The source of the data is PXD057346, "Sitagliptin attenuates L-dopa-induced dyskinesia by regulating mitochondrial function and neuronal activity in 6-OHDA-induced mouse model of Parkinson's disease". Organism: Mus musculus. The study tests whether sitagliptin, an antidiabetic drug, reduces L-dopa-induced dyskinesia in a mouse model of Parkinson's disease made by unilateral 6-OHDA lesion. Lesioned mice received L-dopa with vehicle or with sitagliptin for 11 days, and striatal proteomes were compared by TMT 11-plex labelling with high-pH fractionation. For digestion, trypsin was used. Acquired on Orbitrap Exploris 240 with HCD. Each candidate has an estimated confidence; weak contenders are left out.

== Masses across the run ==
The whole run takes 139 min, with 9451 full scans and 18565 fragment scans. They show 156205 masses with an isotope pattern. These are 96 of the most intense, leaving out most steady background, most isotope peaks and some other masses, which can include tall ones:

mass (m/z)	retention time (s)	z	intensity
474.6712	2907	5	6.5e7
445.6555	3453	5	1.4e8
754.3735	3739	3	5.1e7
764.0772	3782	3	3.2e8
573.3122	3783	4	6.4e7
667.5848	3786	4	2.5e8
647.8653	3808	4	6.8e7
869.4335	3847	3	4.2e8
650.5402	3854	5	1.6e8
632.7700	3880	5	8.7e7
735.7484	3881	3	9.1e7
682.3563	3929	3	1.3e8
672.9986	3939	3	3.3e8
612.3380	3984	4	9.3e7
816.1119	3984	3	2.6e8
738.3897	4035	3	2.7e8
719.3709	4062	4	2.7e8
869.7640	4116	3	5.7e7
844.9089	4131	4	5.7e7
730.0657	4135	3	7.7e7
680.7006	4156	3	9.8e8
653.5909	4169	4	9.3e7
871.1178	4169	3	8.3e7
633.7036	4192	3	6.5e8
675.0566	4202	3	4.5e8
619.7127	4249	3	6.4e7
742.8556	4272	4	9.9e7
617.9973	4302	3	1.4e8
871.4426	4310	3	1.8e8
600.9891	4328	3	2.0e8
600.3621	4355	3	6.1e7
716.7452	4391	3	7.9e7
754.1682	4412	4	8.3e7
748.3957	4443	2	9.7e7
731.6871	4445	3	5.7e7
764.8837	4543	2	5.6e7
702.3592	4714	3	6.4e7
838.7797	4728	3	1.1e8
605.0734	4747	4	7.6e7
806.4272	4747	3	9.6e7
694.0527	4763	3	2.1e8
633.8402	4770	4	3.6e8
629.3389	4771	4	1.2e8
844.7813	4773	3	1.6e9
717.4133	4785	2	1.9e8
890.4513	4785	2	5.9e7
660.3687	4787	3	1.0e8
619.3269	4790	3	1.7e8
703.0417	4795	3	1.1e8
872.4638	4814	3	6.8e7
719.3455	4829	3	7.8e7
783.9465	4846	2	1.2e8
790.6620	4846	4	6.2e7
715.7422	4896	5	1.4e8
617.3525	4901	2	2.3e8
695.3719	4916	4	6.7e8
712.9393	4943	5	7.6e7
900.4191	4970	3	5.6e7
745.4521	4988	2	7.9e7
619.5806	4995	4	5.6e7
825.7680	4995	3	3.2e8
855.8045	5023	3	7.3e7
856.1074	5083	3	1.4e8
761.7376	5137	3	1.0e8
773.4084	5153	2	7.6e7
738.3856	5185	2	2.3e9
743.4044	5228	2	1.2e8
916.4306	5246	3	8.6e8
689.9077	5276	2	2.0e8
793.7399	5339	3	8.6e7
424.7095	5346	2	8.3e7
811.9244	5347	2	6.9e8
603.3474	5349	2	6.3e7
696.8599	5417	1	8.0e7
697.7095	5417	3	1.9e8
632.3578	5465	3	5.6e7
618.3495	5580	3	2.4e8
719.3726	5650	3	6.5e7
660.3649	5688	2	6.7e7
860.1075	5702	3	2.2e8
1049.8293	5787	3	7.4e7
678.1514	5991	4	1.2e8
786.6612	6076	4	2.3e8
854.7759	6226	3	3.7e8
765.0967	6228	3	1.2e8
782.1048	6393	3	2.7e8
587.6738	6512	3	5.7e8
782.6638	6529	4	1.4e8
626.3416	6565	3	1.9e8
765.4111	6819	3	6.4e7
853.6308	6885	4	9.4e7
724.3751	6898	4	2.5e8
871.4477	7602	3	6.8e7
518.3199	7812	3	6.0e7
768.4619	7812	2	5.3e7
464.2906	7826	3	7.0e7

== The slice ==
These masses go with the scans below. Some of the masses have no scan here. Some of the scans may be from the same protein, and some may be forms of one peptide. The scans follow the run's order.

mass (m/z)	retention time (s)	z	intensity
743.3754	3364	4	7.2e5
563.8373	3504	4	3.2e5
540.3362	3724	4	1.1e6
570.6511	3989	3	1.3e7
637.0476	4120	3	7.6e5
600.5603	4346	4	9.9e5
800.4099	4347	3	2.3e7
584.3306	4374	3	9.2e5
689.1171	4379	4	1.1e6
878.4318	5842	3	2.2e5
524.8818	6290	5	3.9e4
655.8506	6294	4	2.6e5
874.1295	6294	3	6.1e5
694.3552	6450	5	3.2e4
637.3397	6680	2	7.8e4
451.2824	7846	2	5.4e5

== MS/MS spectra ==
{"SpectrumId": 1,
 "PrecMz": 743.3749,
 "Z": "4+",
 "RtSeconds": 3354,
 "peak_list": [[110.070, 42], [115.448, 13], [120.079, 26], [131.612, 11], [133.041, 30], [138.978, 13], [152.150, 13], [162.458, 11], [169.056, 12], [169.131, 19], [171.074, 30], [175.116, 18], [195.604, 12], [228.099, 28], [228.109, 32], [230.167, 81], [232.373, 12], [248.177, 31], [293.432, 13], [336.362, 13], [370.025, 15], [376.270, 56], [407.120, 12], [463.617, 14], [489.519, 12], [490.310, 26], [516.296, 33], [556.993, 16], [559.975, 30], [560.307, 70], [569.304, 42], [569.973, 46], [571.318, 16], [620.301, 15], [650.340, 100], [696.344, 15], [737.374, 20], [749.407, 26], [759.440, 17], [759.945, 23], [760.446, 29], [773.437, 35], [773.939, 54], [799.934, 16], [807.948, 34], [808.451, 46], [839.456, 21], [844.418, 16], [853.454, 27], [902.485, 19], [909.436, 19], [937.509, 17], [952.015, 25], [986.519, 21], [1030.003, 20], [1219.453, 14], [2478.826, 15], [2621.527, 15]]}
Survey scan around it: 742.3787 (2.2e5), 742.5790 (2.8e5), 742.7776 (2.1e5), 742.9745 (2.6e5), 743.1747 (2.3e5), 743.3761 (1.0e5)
Assigned peaks: 376.270 (y1+ +K[TMT6plex]); 490.310 (y2+ +N); 650.340 (y3+ +C[Carbamidomethyl]); 749.407 (y4+ +V); 909.436 (y5+ +C[Carbamidomethyl]); 773.437 (b9++); 853.454 (b10++ +C[Carbamidomethyl]); 569.304 (b10+++); 120.079 (immonium F); 133.041 (immonium C(cam)); 230.167 (cleaved tag); 773.939 (b9++ M+1)
Peptide call: [TMT6plex]-FK[TMT6plex]RPVGSWEC[Carbamidomethyl]PVC[Carbamidomethyl]C[Carbamidomethyl]VC[Carbamidomethyl]NK[TMT6plex]
Probability: 0.90
Protein: Nuclear pore complex protein Nup153 (Nup153, E9Q3G8)

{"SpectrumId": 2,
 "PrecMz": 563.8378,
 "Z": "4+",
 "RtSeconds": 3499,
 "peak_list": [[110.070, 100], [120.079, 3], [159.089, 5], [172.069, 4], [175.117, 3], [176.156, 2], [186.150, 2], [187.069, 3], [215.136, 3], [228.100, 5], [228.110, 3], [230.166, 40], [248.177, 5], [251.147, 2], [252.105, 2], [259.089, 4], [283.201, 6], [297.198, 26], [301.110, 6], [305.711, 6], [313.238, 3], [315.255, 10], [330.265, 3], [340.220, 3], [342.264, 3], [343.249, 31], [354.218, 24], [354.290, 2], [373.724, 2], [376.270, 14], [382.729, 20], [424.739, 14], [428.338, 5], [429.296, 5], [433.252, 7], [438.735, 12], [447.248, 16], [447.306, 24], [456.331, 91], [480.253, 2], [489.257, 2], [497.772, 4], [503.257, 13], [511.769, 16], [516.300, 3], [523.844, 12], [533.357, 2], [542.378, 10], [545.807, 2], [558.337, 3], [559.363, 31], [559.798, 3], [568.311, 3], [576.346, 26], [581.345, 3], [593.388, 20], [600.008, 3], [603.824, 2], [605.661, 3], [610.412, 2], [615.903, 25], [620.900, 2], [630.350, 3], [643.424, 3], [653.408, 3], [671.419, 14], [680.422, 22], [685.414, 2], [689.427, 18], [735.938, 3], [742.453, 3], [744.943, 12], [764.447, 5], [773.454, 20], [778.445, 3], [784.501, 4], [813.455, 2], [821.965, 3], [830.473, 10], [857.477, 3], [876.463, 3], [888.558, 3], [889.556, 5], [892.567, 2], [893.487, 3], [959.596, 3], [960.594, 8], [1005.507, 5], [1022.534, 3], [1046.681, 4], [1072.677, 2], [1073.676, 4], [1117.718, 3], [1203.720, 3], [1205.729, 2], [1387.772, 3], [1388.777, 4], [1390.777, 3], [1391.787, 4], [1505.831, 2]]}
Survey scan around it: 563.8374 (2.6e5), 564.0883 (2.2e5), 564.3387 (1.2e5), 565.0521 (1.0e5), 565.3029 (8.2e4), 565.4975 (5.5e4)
Assigned peaks: 376.270 (y1+ +K[TMT6plex]); 447.306 (y2+ +A); 576.346 (y3+ +E); 689.427 (y4+ +L); 1046.681 (y5+ +K[TMT6plex]); 523.844 (y5++); 1117.718 (y6+ +A); 559.363 (y6++); 615.903 (y7++ +L); 680.422 (y8++ +E); 744.943 (y9++ +E); 773.454 (y10++ +G); 830.473 (y11++ +N); 343.249 (b1+ +[TMT6plex]-I); 456.331 (b2+ +L); 593.388 (b3+ +H); 297.198 (b3++); 354.218 (b4++ +N); 764.447 (b5+ +G); 382.729 (b5++); 893.487 (b6+ +E); 447.248 (b6++); 1022.534 (b7+ +E); 511.769 (b7++); 568.311 (b8++ +L); 603.824 (b9++ +A); 429.296 (y2-H2O+); 558.337 (y3-H2O+); 671.419 (y4-H2O+); 735.938 (y9-H2O++); 821.965 (y11-NH3++); 373.724 (b5-H2O++); 876.463 (b6-NH3+); 438.735 (b6-NH3++); 1005.507 (b7-NH3+); 503.257 (b7-NH3++); 559.798 (b8-NH3++); 315.255 (a1+); 428.338 (a2+); 172.069 (internal-NG); 187.069 (internal-GE); 251.147 (internal-LH); 252.105 (internal-HN); 259.089 (internal-EE); 301.110 (internal-NGE); 542.378 (internal-LAK[TMT6plex]); 110.070 (immonium H); 230.166 (cleaved tag)
Peptide call: [TMT6plex]-ILHNGEELAK[TMT6plex]LEAK[TMT6plex]
Probability: 0.99
Protein: Actin filament-associated protein 1-like 2 (Afap1l2, Q5DTU0)

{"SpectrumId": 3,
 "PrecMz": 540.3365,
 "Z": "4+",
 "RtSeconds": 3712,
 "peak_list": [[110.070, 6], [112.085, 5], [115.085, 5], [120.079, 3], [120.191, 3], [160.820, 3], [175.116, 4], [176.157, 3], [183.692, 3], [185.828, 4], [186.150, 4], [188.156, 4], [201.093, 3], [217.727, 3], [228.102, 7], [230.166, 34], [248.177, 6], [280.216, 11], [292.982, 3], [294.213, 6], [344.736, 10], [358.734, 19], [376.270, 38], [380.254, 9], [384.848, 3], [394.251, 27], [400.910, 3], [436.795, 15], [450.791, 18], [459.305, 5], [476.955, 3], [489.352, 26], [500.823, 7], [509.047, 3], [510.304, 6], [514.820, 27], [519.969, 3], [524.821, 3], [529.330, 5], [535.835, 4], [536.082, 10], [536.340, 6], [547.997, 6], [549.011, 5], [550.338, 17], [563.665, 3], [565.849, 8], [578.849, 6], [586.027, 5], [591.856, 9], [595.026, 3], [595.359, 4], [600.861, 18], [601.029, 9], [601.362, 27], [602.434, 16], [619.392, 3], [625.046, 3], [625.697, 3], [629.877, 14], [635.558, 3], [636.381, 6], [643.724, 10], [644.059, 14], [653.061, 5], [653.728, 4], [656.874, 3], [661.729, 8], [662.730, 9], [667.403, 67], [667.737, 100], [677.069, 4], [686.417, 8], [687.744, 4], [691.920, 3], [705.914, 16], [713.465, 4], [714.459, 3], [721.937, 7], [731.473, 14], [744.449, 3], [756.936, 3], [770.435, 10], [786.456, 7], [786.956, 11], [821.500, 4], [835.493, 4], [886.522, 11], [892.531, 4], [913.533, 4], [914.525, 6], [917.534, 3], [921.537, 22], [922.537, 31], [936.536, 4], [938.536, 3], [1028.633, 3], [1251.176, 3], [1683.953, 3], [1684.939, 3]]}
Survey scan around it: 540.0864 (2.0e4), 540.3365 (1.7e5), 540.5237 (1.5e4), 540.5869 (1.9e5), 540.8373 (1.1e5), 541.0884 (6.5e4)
Assigned peaks: 376.270 (y1+ +K[TMT6plex]); 489.352 (y2+ +L); 602.434 (y3+ +L); 731.473 (y4+ +E); 565.849 (y8++); 629.877 (y9++ +Q); 686.417 (y10++ +I); 721.937 (y11++ +A); 786.456 (y12++ +E); 294.213 (b1++ +[TMT6plex]-K[TMT6plex]); 358.734 (b2++ +E); 394.251 (b3++ +A); 450.791 (b4++ +I); 1028.633 (b5+ +Q); 514.820 (b5++); 550.338 (b6++ +A); 600.861 (b7++ +T); 636.381 (b8++ +A); 835.493 (b11++ +REL); 595.026 (b12+++ +L); 713.465 (y4-H2O+); 591.856 (b7-H2O++); 705.914 (b9-NH3++); 770.435 (b10-NH3++); 535.835 (precursor-H2O++++); 536.082 (precursor-NH3++++); 112.085 (immonium R-NH3); 230.166 (cleaved tag); 595.359 (b12+++ M+1); 786.956 (y12++ M+1)
Peptide call: [TMT6plex]-K[TMT6plex]EAIQATARELLK[TMT6plex]
Probability: 0.99
Protein: Aspartyl aminopeptidase (Dnpep, Q9Z2W0)

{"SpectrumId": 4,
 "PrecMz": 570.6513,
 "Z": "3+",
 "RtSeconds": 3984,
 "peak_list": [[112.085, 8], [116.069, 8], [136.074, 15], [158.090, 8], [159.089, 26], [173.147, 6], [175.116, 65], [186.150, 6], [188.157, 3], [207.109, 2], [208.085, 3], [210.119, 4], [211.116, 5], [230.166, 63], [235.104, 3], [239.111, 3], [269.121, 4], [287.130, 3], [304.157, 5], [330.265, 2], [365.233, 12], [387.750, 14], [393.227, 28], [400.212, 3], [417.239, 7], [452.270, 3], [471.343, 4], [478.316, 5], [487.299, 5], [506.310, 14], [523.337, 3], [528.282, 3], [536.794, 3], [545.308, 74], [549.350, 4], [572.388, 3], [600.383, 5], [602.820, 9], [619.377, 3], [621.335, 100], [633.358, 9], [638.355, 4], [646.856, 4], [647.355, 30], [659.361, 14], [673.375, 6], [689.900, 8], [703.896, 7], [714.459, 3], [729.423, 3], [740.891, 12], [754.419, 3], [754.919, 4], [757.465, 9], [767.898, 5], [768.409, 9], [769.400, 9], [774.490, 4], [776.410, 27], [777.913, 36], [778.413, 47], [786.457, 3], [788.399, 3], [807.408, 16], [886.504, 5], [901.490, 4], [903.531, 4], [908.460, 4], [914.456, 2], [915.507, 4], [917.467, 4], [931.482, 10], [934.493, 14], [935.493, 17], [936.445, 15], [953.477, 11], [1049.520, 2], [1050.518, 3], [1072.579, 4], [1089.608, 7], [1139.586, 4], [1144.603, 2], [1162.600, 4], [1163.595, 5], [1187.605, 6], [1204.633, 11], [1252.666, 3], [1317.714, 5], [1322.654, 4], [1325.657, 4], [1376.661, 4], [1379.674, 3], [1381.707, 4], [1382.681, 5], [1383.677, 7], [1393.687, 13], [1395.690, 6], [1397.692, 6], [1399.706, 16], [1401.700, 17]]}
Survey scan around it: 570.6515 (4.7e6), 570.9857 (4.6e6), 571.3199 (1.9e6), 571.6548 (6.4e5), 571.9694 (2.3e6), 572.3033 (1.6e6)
Assigned peaks: 175.116 (y1+ +R); 304.157 (y2+ +E); 417.239 (y3+ +L); 774.490 (y4+ +K[TMT6plex]); 387.750 (y4++); 903.531 (y5+ +E); 452.270 (y5++); 1089.608 (y6+ +W); 545.308 (y6++); 1204.633 (y7+ +D); 602.820 (y7++); 1317.714 (y8+ +I); 659.361 (y8++); 393.227 (b1+ +[TMT6plex]-Y); 506.310 (b2+ +I); 621.335 (b3+ +D); 807.408 (b4+ +W); 936.445 (b5+ +E); 647.355 (b6++ +K[TMT6plex]); 703.896 (b7++ +L); 768.409 (b8++ +E); 158.090 (y1-NH3+); 287.130 (y2-NH3+); 400.212 (y3-NH3+); 757.465 (y4-NH3+); 886.504 (y5-NH3+); 1072.579 (y6-NH3+); 536.794 (y6-NH3++); 1187.605 (y7-NH3+); 638.355 (b6-H2O++); 365.233 (a1+); 478.316 (a2+); 908.460 (a5+); 471.343 (internal-K[TMT6plex]L); 487.299 (internal-EK[TMT6plex]); 600.383 (internal-EK[TMT6plex]L); 673.375 (internal-WEK[TMT6plex]); 729.423 (internal-EK[TMT6plex]LE); 786.457 (internal-WEK[TMT6plex]L); 788.399 (internal-DWEK[TMT6plex]); 112.085 (immonium R-NH3); 136.074 (immonium Y); 159.089 (immonium W); 230.166 (cleaved tag)
Peptide call: [TMT6plex]-YIDWEK[TMT6plex]LER
Probability: 0.99
Protein: Protein kinase C beta type (Prkcb, P68404)

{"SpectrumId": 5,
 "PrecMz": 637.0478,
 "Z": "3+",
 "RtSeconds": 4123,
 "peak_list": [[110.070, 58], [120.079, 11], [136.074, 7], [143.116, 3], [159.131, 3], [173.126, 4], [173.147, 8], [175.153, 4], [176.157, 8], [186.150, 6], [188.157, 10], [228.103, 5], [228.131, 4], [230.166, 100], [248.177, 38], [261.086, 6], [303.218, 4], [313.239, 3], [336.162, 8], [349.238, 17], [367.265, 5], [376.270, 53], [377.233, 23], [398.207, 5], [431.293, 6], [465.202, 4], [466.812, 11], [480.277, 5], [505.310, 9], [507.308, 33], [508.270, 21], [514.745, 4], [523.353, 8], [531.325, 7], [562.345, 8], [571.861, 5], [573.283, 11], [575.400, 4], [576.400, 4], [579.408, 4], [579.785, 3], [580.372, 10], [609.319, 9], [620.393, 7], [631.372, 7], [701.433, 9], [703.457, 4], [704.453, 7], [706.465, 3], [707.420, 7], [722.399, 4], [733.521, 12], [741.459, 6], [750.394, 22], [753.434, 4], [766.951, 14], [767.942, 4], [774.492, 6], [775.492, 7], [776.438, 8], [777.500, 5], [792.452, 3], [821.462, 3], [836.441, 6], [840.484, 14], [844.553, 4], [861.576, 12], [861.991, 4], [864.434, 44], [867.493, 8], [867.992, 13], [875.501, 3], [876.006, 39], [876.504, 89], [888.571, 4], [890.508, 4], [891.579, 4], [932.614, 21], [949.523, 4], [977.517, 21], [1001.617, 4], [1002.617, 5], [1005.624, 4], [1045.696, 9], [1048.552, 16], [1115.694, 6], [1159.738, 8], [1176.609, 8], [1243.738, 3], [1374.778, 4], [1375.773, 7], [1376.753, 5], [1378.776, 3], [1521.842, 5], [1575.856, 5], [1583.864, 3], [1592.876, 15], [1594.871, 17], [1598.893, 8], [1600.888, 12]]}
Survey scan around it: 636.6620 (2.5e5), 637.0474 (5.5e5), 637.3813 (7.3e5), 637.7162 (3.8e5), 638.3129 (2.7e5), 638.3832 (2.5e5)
Assigned peaks: 376.270 (y1+ +K[TMT6plex]); 733.521 (y2+ +K[TMT6plex]); 367.265 (y2++); 861.576 (y3+ +Q); 431.293 (y3++); 932.614 (y4+ +A); 466.812 (y4++); 1045.696 (y5+ +L); 523.353 (y5++); 1159.738 (y6+ +N); 580.372 (y6++); 701.433 (y8++ +EL); 766.951 (y9++ +M); 377.233 (b1+ +[TMT6plex]-F); 508.270 (b2+ +M); 750.394 (b4+ +EL); 864.434 (b5+ +N); 977.517 (b6+ +L); 1048.552 (b7+ +A); 1176.609 (b8+ +Q); 844.553 (y3-NH3+); 571.861 (y6-NH3++); 349.238 (a1+); 480.277 (a2+); 609.319 (a3+); 722.399 (a4+); 836.441 (a5+); 949.523 (a6+); 631.372 (precursor-NH3+++); 120.079 (immonium F); 230.166 (cleaved tag)
Peptide call: [TMT6plex]-FMELNLAQK[TMT6plex]K[TMT6plex]
Probability: 0.99
Protein: Prefoldin subunit 3 (Vbp1, P61759)

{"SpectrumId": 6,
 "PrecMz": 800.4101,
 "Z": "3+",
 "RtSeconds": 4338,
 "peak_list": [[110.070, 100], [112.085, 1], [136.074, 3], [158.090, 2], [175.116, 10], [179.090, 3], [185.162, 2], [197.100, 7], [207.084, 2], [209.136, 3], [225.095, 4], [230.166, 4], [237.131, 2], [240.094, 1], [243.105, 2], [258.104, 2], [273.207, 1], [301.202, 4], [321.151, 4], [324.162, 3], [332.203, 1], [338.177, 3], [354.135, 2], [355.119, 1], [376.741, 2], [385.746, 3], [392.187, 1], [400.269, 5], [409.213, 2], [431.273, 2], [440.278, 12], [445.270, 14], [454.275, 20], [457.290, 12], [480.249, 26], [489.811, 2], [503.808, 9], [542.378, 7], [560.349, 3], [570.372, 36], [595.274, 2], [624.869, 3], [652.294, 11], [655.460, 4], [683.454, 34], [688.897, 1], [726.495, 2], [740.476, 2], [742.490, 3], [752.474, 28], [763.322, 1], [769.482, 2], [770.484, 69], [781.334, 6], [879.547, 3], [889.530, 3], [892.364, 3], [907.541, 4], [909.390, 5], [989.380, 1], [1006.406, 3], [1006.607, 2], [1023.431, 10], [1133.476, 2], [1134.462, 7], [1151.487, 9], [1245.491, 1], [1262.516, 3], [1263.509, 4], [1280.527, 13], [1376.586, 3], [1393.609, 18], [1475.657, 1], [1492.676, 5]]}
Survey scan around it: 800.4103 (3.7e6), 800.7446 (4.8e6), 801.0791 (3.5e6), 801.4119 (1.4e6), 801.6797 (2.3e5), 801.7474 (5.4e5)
Assigned peaks: 175.116 (y1+ +R); 338.177 (y2+ +Y); 409.213 (y3+ +A); 480.249 (y4+ +A); 595.274 (y5+ +D); 652.294 (y6+ +G); 781.334 (y7+ +E); 909.390 (y8+ +Q); 1023.431 (y9+ +N); 1151.487 (y10+ +Q); 1280.527 (y11+ +E); 1393.609 (y12+ +L); 1492.676 (y13+ +V); 301.202 (b1+ +[TMT6plex]-A); 400.269 (b2+ +V); 457.290 (b3+ +G); 570.372 (b4+ +L); 683.454 (b5+ +I); 770.484 (b6+ +S); 907.541 (b7+ +H); 454.275 (b7++); 1006.607 (b8+ +V); 503.808 (b8++); 560.349 (b9++ +L); 624.869 (b10++ +E); 688.897 (b11++ +Q); 158.090 (y1-NH3+); 321.151 (y2-NH3+); 392.187 (y3-NH3+); 763.322 (y7-H2O+); 892.364 (y8-NH3+); 1006.406 (y9-NH3+); 1133.476 (y10-H2O+); 1134.462 (y10-NH3+); 1262.516 (y11-H2O+); 1263.509 (y11-NH3+); 1376.586 (y12-NH3+); 1475.657 (y13-NH3+); 752.474 (b6-H2O+); 889.530 (b7-H2O+); 445.270 (b7-H2O++); 273.207 (a1+); 542.378 (a4+); 655.460 (a5+); 742.490 (a6+); 879.547 (a7+); 197.100 (internal-SH-CO); 207.084 (internal-SH-H2O); 209.136 (internal-HV-CO); 225.095 (internal-SH); 237.131 (internal-HV); 240.094 (internal-EQ-H2O); 243.105 (internal-QN); 258.104 (internal-EQ); 324.162 (internal-SHV); 110.070 (immonium H); 112.085 (immonium R-NH3); 136.074 (immonium Y); 230.166 (cleaved tag)
Peptide call: [TMT6plex]-AVGLISHVLEQNQEGDAAYR
Probability: 0.99
Protein: Methylglutaconyl-CoA hydratase, mitochondrial (Auh, Q9JLZ3)

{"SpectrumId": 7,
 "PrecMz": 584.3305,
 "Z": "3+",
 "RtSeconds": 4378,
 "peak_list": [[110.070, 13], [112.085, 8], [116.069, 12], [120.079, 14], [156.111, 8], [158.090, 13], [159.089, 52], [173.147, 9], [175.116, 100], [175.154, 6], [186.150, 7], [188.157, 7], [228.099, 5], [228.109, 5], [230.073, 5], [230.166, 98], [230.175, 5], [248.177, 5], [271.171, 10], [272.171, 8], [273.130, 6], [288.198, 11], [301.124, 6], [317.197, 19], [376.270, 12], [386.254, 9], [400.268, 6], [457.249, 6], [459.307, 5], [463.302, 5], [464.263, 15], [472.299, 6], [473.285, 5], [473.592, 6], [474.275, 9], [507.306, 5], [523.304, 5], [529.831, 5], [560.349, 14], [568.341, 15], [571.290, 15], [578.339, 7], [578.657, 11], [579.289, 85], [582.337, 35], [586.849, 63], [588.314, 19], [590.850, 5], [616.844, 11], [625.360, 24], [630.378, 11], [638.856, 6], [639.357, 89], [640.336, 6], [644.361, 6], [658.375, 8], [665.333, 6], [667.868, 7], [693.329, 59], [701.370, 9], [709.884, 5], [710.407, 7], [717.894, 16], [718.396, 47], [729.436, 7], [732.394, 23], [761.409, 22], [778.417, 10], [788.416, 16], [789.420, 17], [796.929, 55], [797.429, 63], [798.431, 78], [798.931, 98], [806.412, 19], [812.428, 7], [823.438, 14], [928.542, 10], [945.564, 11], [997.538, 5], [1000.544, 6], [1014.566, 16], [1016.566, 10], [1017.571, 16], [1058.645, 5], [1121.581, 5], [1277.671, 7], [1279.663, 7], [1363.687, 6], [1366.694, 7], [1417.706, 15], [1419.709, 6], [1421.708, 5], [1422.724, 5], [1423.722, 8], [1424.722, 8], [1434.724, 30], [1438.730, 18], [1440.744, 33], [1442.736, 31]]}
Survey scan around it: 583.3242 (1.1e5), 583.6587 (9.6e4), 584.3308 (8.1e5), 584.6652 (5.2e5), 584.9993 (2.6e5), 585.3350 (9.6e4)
Assigned peaks: 175.116 (y1+ +R); 288.198 (y2+ +I); 474.275 (y3+ +W); 588.314 (y4+ +N); 945.564 (y5+ +K[TMT6plex]); 473.285 (y5++); 1058.645 (y6+ +I); 529.831 (y6++); 586.849 (y7++ +N); 644.361 (y8++ +D); 717.894 (y9++ +F); 317.197 (b1+ +[TMT6plex]-S); 464.263 (b2+ +F); 579.289 (b3+ +D); 693.329 (b4+ +N); 806.412 (b5+ +I); 582.337 (b6++ +K[TMT6plex]); 639.357 (b7++ +N); 732.394 (b8++ +W); 158.090 (y1-NH3+); 271.171 (y2-NH3+); 457.249 (y3-NH3+); 571.290 (y4-NH3+); 928.542 (y5-NH3+); 578.339 (y7-NH3++); 665.333 (a4+); 778.417 (a5+); 578.657 (precursor-NH3+++); 658.375 (internal-K[TMT6plex]NW); 112.085 (immonium R-NH3); 120.079 (immonium F); 159.089 (immonium W); 230.166 (cleaved tag)
Peptide call: [TMT6plex]-SFDNIK[TMT6plex]NWIR
Probability: 0.99
Protein: Ras-related protein Rab-8B (Rab8b, P61028)

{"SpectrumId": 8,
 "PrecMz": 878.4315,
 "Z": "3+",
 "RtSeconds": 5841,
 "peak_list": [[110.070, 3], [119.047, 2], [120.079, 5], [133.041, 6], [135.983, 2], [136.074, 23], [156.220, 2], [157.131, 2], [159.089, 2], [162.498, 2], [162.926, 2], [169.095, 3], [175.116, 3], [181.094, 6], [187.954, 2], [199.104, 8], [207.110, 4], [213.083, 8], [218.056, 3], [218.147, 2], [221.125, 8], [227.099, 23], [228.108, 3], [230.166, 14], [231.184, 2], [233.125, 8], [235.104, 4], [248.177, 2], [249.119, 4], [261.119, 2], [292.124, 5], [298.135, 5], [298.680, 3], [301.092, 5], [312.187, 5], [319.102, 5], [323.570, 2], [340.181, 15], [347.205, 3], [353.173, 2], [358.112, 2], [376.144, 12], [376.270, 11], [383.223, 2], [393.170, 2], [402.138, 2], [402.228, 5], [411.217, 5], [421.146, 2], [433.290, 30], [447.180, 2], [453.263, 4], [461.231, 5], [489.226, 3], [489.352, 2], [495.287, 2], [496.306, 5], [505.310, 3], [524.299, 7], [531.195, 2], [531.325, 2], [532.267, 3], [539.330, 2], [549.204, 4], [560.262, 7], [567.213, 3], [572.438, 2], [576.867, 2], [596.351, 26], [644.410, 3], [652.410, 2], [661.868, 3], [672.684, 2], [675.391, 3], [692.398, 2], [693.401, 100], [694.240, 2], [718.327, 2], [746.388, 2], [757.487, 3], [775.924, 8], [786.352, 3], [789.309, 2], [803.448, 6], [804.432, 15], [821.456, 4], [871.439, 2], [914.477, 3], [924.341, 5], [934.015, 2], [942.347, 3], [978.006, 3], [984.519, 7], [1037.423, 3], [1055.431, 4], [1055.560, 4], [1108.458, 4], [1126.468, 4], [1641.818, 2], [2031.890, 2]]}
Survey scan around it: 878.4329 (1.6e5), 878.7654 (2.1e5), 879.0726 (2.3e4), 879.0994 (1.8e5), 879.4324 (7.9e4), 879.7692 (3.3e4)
Assigned peaks: 376.270 (y1+ +K[TMT6plex]); 433.290 (y2+ +G); 596.351 (y3+ +Y); 298.680 (y3++); 693.401 (y4+ +P); 347.205 (y4++); 821.456 (y5+ +Q); 984.519 (y6+ +Y); 1055.560 (y7+ +A); 249.119 (b2+ +TF); 567.213 (b5+ +C[Carbamidomethyl]GT); 942.347 (b8+ +PDY); 1055.431 (b9+ +I); 1126.468 (b10+ +A); 675.391 (y4-H2O+); 804.432 (y5-NH3+); 549.204 (b5-H2O+); 924.341 (b8-H2O+); 1037.423 (b9-H2O+); 1108.458 (b10-H2O+); 221.125 (a2+); 169.095 (internal-AP); 181.094 (internal-TP-H2O); 199.104 (internal-TP); 207.110 (internal-AY-CO); 213.083 (internal-PD); 218.056 (internal-C[Carbamidomethyl]G); 227.099 (internal-PE); 233.125 (internal-PY-CO); 235.104 (internal-AY); 261.119 (internal-PY); 292.124 (internal-YQ); 298.135 (internal-APE); 301.092 (internal-C[Carbamidomethyl]GT-H2O); 319.102 (internal-C[Carbamidomethyl]GT); 340.181 (internal-PEI); 376.144 (internal-PDY); 411.217 (internal-IAPE); 453.263 (internal-PEII); 489.226 (internal-PDYI); 524.299 (internal-PEIIA); 560.262 (internal-PDYIA); 120.079 (immonium F); 133.041 (immonium C(cam)); 136.074 (immonium Y); 230.166 (cleaved tag)
Peptide call: TFC[Carbamidomethyl]GTPDYIAPEIIAYQPYGK[TMT6plex]
Probability: 0.99
Protein: Protein kinase C beta type (Prkcb, P68404) (or a close relative)

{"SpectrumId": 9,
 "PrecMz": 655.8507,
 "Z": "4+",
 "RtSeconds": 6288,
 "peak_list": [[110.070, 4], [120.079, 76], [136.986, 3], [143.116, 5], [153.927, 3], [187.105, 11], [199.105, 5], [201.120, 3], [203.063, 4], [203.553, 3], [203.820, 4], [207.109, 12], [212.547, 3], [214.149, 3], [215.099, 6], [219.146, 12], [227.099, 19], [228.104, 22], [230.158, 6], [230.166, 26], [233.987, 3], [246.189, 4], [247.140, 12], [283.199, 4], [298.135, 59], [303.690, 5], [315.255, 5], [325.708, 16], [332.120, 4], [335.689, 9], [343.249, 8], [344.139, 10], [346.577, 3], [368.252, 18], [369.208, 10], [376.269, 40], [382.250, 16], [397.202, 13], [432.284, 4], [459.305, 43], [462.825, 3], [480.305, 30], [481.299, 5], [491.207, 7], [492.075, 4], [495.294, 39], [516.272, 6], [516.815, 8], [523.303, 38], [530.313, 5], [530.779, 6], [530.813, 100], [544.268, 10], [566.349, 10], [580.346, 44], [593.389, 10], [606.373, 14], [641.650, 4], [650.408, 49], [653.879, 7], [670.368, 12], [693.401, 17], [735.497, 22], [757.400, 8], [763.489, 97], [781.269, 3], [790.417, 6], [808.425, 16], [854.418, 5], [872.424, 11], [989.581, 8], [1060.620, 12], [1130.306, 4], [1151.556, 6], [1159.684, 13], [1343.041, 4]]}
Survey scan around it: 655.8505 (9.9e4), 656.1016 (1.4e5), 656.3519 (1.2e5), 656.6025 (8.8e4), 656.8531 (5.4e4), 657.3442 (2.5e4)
Assigned peaks: 376.269 (y1+ +K[TMT6plex]); 523.303 (y2+ +M[Oxidation]); 670.368 (y3+ +F); 335.689 (y3++); 757.400 (y4+ +S); 872.424 (y5+ +D); 343.249 (b1+ +[TMT6plex]-L); 480.305 (b2+ +H); 593.389 (b3+ +L); 650.408 (b4+ +G); 325.708 (b4++); 763.489 (b5+ +I); 382.250 (b5++); 989.581 (b7+ +PE); 495.294 (b7++); 1060.620 (b8+ +A); 530.813 (b8++); 1159.684 (b9+ +V); 580.346 (b9++); 653.879 (b10++ +F); 459.305 (y2-CH4SO+); 606.373 (y3-CH4SO+); 303.690 (y3-CH4SO++); 693.401 (y4-CH4SO+); 808.425 (y5-CH4SO+); 854.418 (y5-H2O+); 1151.556 (y8-CH4SO+); 315.255 (a1+); 735.497 (a5+); 187.105 (internal-DV-CO); 199.105 (internal-PE-CO); 203.063 (internal-DS); 215.099 (internal-DV); 219.146 (internal-VF-CO); 227.099 (internal-PE); 247.140 (internal-VF); 298.135 (internal-PEA); 344.139 (internal-VED); 397.202 (internal-GIPE); 491.207 (internal-FVED); 544.268 (internal-PEAVF); 110.070 (immonium H); 120.079 (immonium F); 230.166 (cleaved tag)
Peptide call: [TMT6plex]-LHLGIPEAVFVEDVDSFM[Oxidation]K[TMT6plex]
Probability: 0.99
Protein: Prefoldin subunit 3 (Vbp1, P61759)

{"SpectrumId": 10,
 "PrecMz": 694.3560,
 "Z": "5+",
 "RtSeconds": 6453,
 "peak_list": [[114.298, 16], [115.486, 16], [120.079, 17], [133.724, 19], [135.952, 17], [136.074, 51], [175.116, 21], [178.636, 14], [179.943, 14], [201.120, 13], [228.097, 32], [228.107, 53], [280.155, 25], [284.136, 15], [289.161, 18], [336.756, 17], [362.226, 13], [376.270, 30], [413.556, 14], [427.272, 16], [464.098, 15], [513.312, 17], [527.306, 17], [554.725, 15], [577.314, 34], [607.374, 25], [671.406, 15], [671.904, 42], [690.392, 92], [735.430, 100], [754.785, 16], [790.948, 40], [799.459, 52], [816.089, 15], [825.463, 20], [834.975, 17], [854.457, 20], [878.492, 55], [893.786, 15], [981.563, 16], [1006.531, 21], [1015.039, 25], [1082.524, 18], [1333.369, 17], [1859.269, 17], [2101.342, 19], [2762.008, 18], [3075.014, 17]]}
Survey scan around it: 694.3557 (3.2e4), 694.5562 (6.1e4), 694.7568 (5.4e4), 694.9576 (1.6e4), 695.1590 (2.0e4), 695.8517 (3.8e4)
Assigned peaks: 175.116 (y1+ +R); 607.374 (y10++); 671.406 (y11++ +Q); 735.430 (y13++ +GA); 799.459 (y14++ +Q); 834.975 (y15++ +A); 878.492 (y16++ +S); 1015.039 (y19++ +GSE); 577.314 (b3+ +[TMT6plex]-M[Oxidation]VT); 690.392 (b4+ +L); 1082.524 (b7+ +YDN); 427.272 (y3-NH3+); 790.948 (y14-NH3++); 1006.531 (y19-NH3++); 513.312 (b3-CH4SO+); 201.120 (internal-VT); 136.074 (immonium Y)
Peptide call: [TMT6plex]-M[Oxidation]VTLYDNEEVGSESAQGAQSLLTELILRR
Probability: 0.90
Protein: Aspartyl aminopeptidase (Dnpep, Q9Z2W0)

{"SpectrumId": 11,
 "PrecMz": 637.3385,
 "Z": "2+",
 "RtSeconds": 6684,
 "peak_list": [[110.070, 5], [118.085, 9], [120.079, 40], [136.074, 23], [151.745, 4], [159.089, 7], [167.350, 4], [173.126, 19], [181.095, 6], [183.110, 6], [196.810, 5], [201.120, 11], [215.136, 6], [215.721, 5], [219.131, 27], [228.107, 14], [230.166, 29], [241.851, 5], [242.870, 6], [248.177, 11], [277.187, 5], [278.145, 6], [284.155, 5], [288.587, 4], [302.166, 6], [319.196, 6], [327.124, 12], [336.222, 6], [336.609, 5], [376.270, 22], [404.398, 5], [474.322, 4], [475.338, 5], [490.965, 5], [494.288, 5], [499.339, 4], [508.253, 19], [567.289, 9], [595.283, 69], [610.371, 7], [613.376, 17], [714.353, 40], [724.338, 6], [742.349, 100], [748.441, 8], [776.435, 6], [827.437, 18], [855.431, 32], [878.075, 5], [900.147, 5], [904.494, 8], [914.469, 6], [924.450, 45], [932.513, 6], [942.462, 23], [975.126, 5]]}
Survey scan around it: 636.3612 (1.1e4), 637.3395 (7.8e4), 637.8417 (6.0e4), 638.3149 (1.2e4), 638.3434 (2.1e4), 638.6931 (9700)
Assigned peaks: 118.085 (y1+ +V); 219.131 (y2+ +T); 508.253 (b2+ +[TMT6plex]-YN[Deamidated]); 595.283 (b3+ +S); 742.349 (b4+ +F); 855.431 (b5+ +I); 942.462 (b6+ +S); 201.120 (y2-H2O+); 724.338 (b4-H2O+); 924.450 (b6-H2O+); 567.289 (a3+); 714.353 (a4+); 827.437 (a5+); 914.469 (a6+); 215.136 (internal-LT); 284.155 (internal-SLT-H2O); 302.166 (internal-SLT); 120.079 (immonium F); 136.074 (immonium Y); 230.166 (cleaved tag)
Peptide call: [TMT6plex]-YN[Deamidated]SFISLTV
Probability: 0.98
Protein: cAMP-dependent protein kinase type I-beta regulatory subunit (Prkar1b, P12849)

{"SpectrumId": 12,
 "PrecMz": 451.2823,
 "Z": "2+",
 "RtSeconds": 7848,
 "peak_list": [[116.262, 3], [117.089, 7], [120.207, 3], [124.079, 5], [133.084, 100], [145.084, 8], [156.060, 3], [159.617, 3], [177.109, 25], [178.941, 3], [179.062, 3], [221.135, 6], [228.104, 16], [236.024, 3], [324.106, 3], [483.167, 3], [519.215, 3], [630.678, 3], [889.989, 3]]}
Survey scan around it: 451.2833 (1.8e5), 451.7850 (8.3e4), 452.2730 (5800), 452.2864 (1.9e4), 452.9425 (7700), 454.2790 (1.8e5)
Assigned peaks: no ion series assigned
Peptide call: no confident match

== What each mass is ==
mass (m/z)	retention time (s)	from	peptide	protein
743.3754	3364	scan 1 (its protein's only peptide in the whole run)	[TMT6plex]-FK[TMT6plex]RPVGSWEC[Carbamidomethyl]PVC[Carbamidomethyl]C[Carbamidomethyl]VC[Carbamidomethyl]NK[TMT6plex]	Nup153 (rests on one peptide)
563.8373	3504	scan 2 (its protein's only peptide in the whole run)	[TMT6plex]-ILHNGEELAK[TMT6plex]LEAK[TMT6plex]	Afap1l2 (rests on one peptide)
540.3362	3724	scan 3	[TMT6plex]-K[TMT6plex]EAIQATARELLK[TMT6plex]	Dnpep
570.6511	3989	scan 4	[TMT6plex]-YIDWEK[TMT6plex]LER	Prkcb
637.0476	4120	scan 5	[TMT6plex]-FMELNLAQK[TMT6plex]K[TMT6plex]	Vbp1
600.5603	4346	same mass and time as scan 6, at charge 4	[TMT6plex]-AVGLISHVLEQNQEGDAAYR	Auh
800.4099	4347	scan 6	[TMT6plex]-AVGLISHVLEQNQEGDAAYR	Auh
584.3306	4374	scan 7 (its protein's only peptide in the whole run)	[TMT6plex]-SFDNIK[TMT6plex]NWIR	Rab8b (rests on one peptide)
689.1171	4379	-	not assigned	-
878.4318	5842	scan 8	TFC[Carbamidomethyl]GTPDYIAPEIIAYQPYGK[TMT6plex]	Prkcb (or a close relative)
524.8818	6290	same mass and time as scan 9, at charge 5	[TMT6plex]-LHLGIPEAVFVEDVDSFM[Oxidation]K[TMT6plex]	Vbp1
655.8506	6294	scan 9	[TMT6plex]-LHLGIPEAVFVEDVDSFM[Oxidation]K[TMT6plex]	Vbp1
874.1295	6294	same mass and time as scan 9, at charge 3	[TMT6plex]-LHLGIPEAVFVEDVDSFM[Oxidation]K[TMT6plex]	Vbp1
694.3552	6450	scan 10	[TMT6plex]-M[Oxidation]VTLYDNEEVGSESAQGAQSLLTELILRR	Dnpep
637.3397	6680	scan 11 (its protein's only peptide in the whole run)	[TMT6plex]-YN[Deamidated]SFISLTV	Prkar1b (rests on one peptide)
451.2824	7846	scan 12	not assigned	-

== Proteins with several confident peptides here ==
- Scans 3 and 10: 2 peptides of Aspartyl aminopeptidase (Dnpep, Q9Z2W0). These scans cover residues 9-21 and 292-320 of its 473 residues.
- Scans 4 and 8: 2 peptides of Protein kinase C beta type (Prkcb, P68404). These scans cover residues 500-520 and 602-610 of its 671 residues. 1 of the peptides could also come from a close relative.
- Scans 5 and 9: 2 peptides of Prefoldin subunit 3 (Vbp1, P61759). These scans cover residues 20-38 and 61-70 of its 196 residues.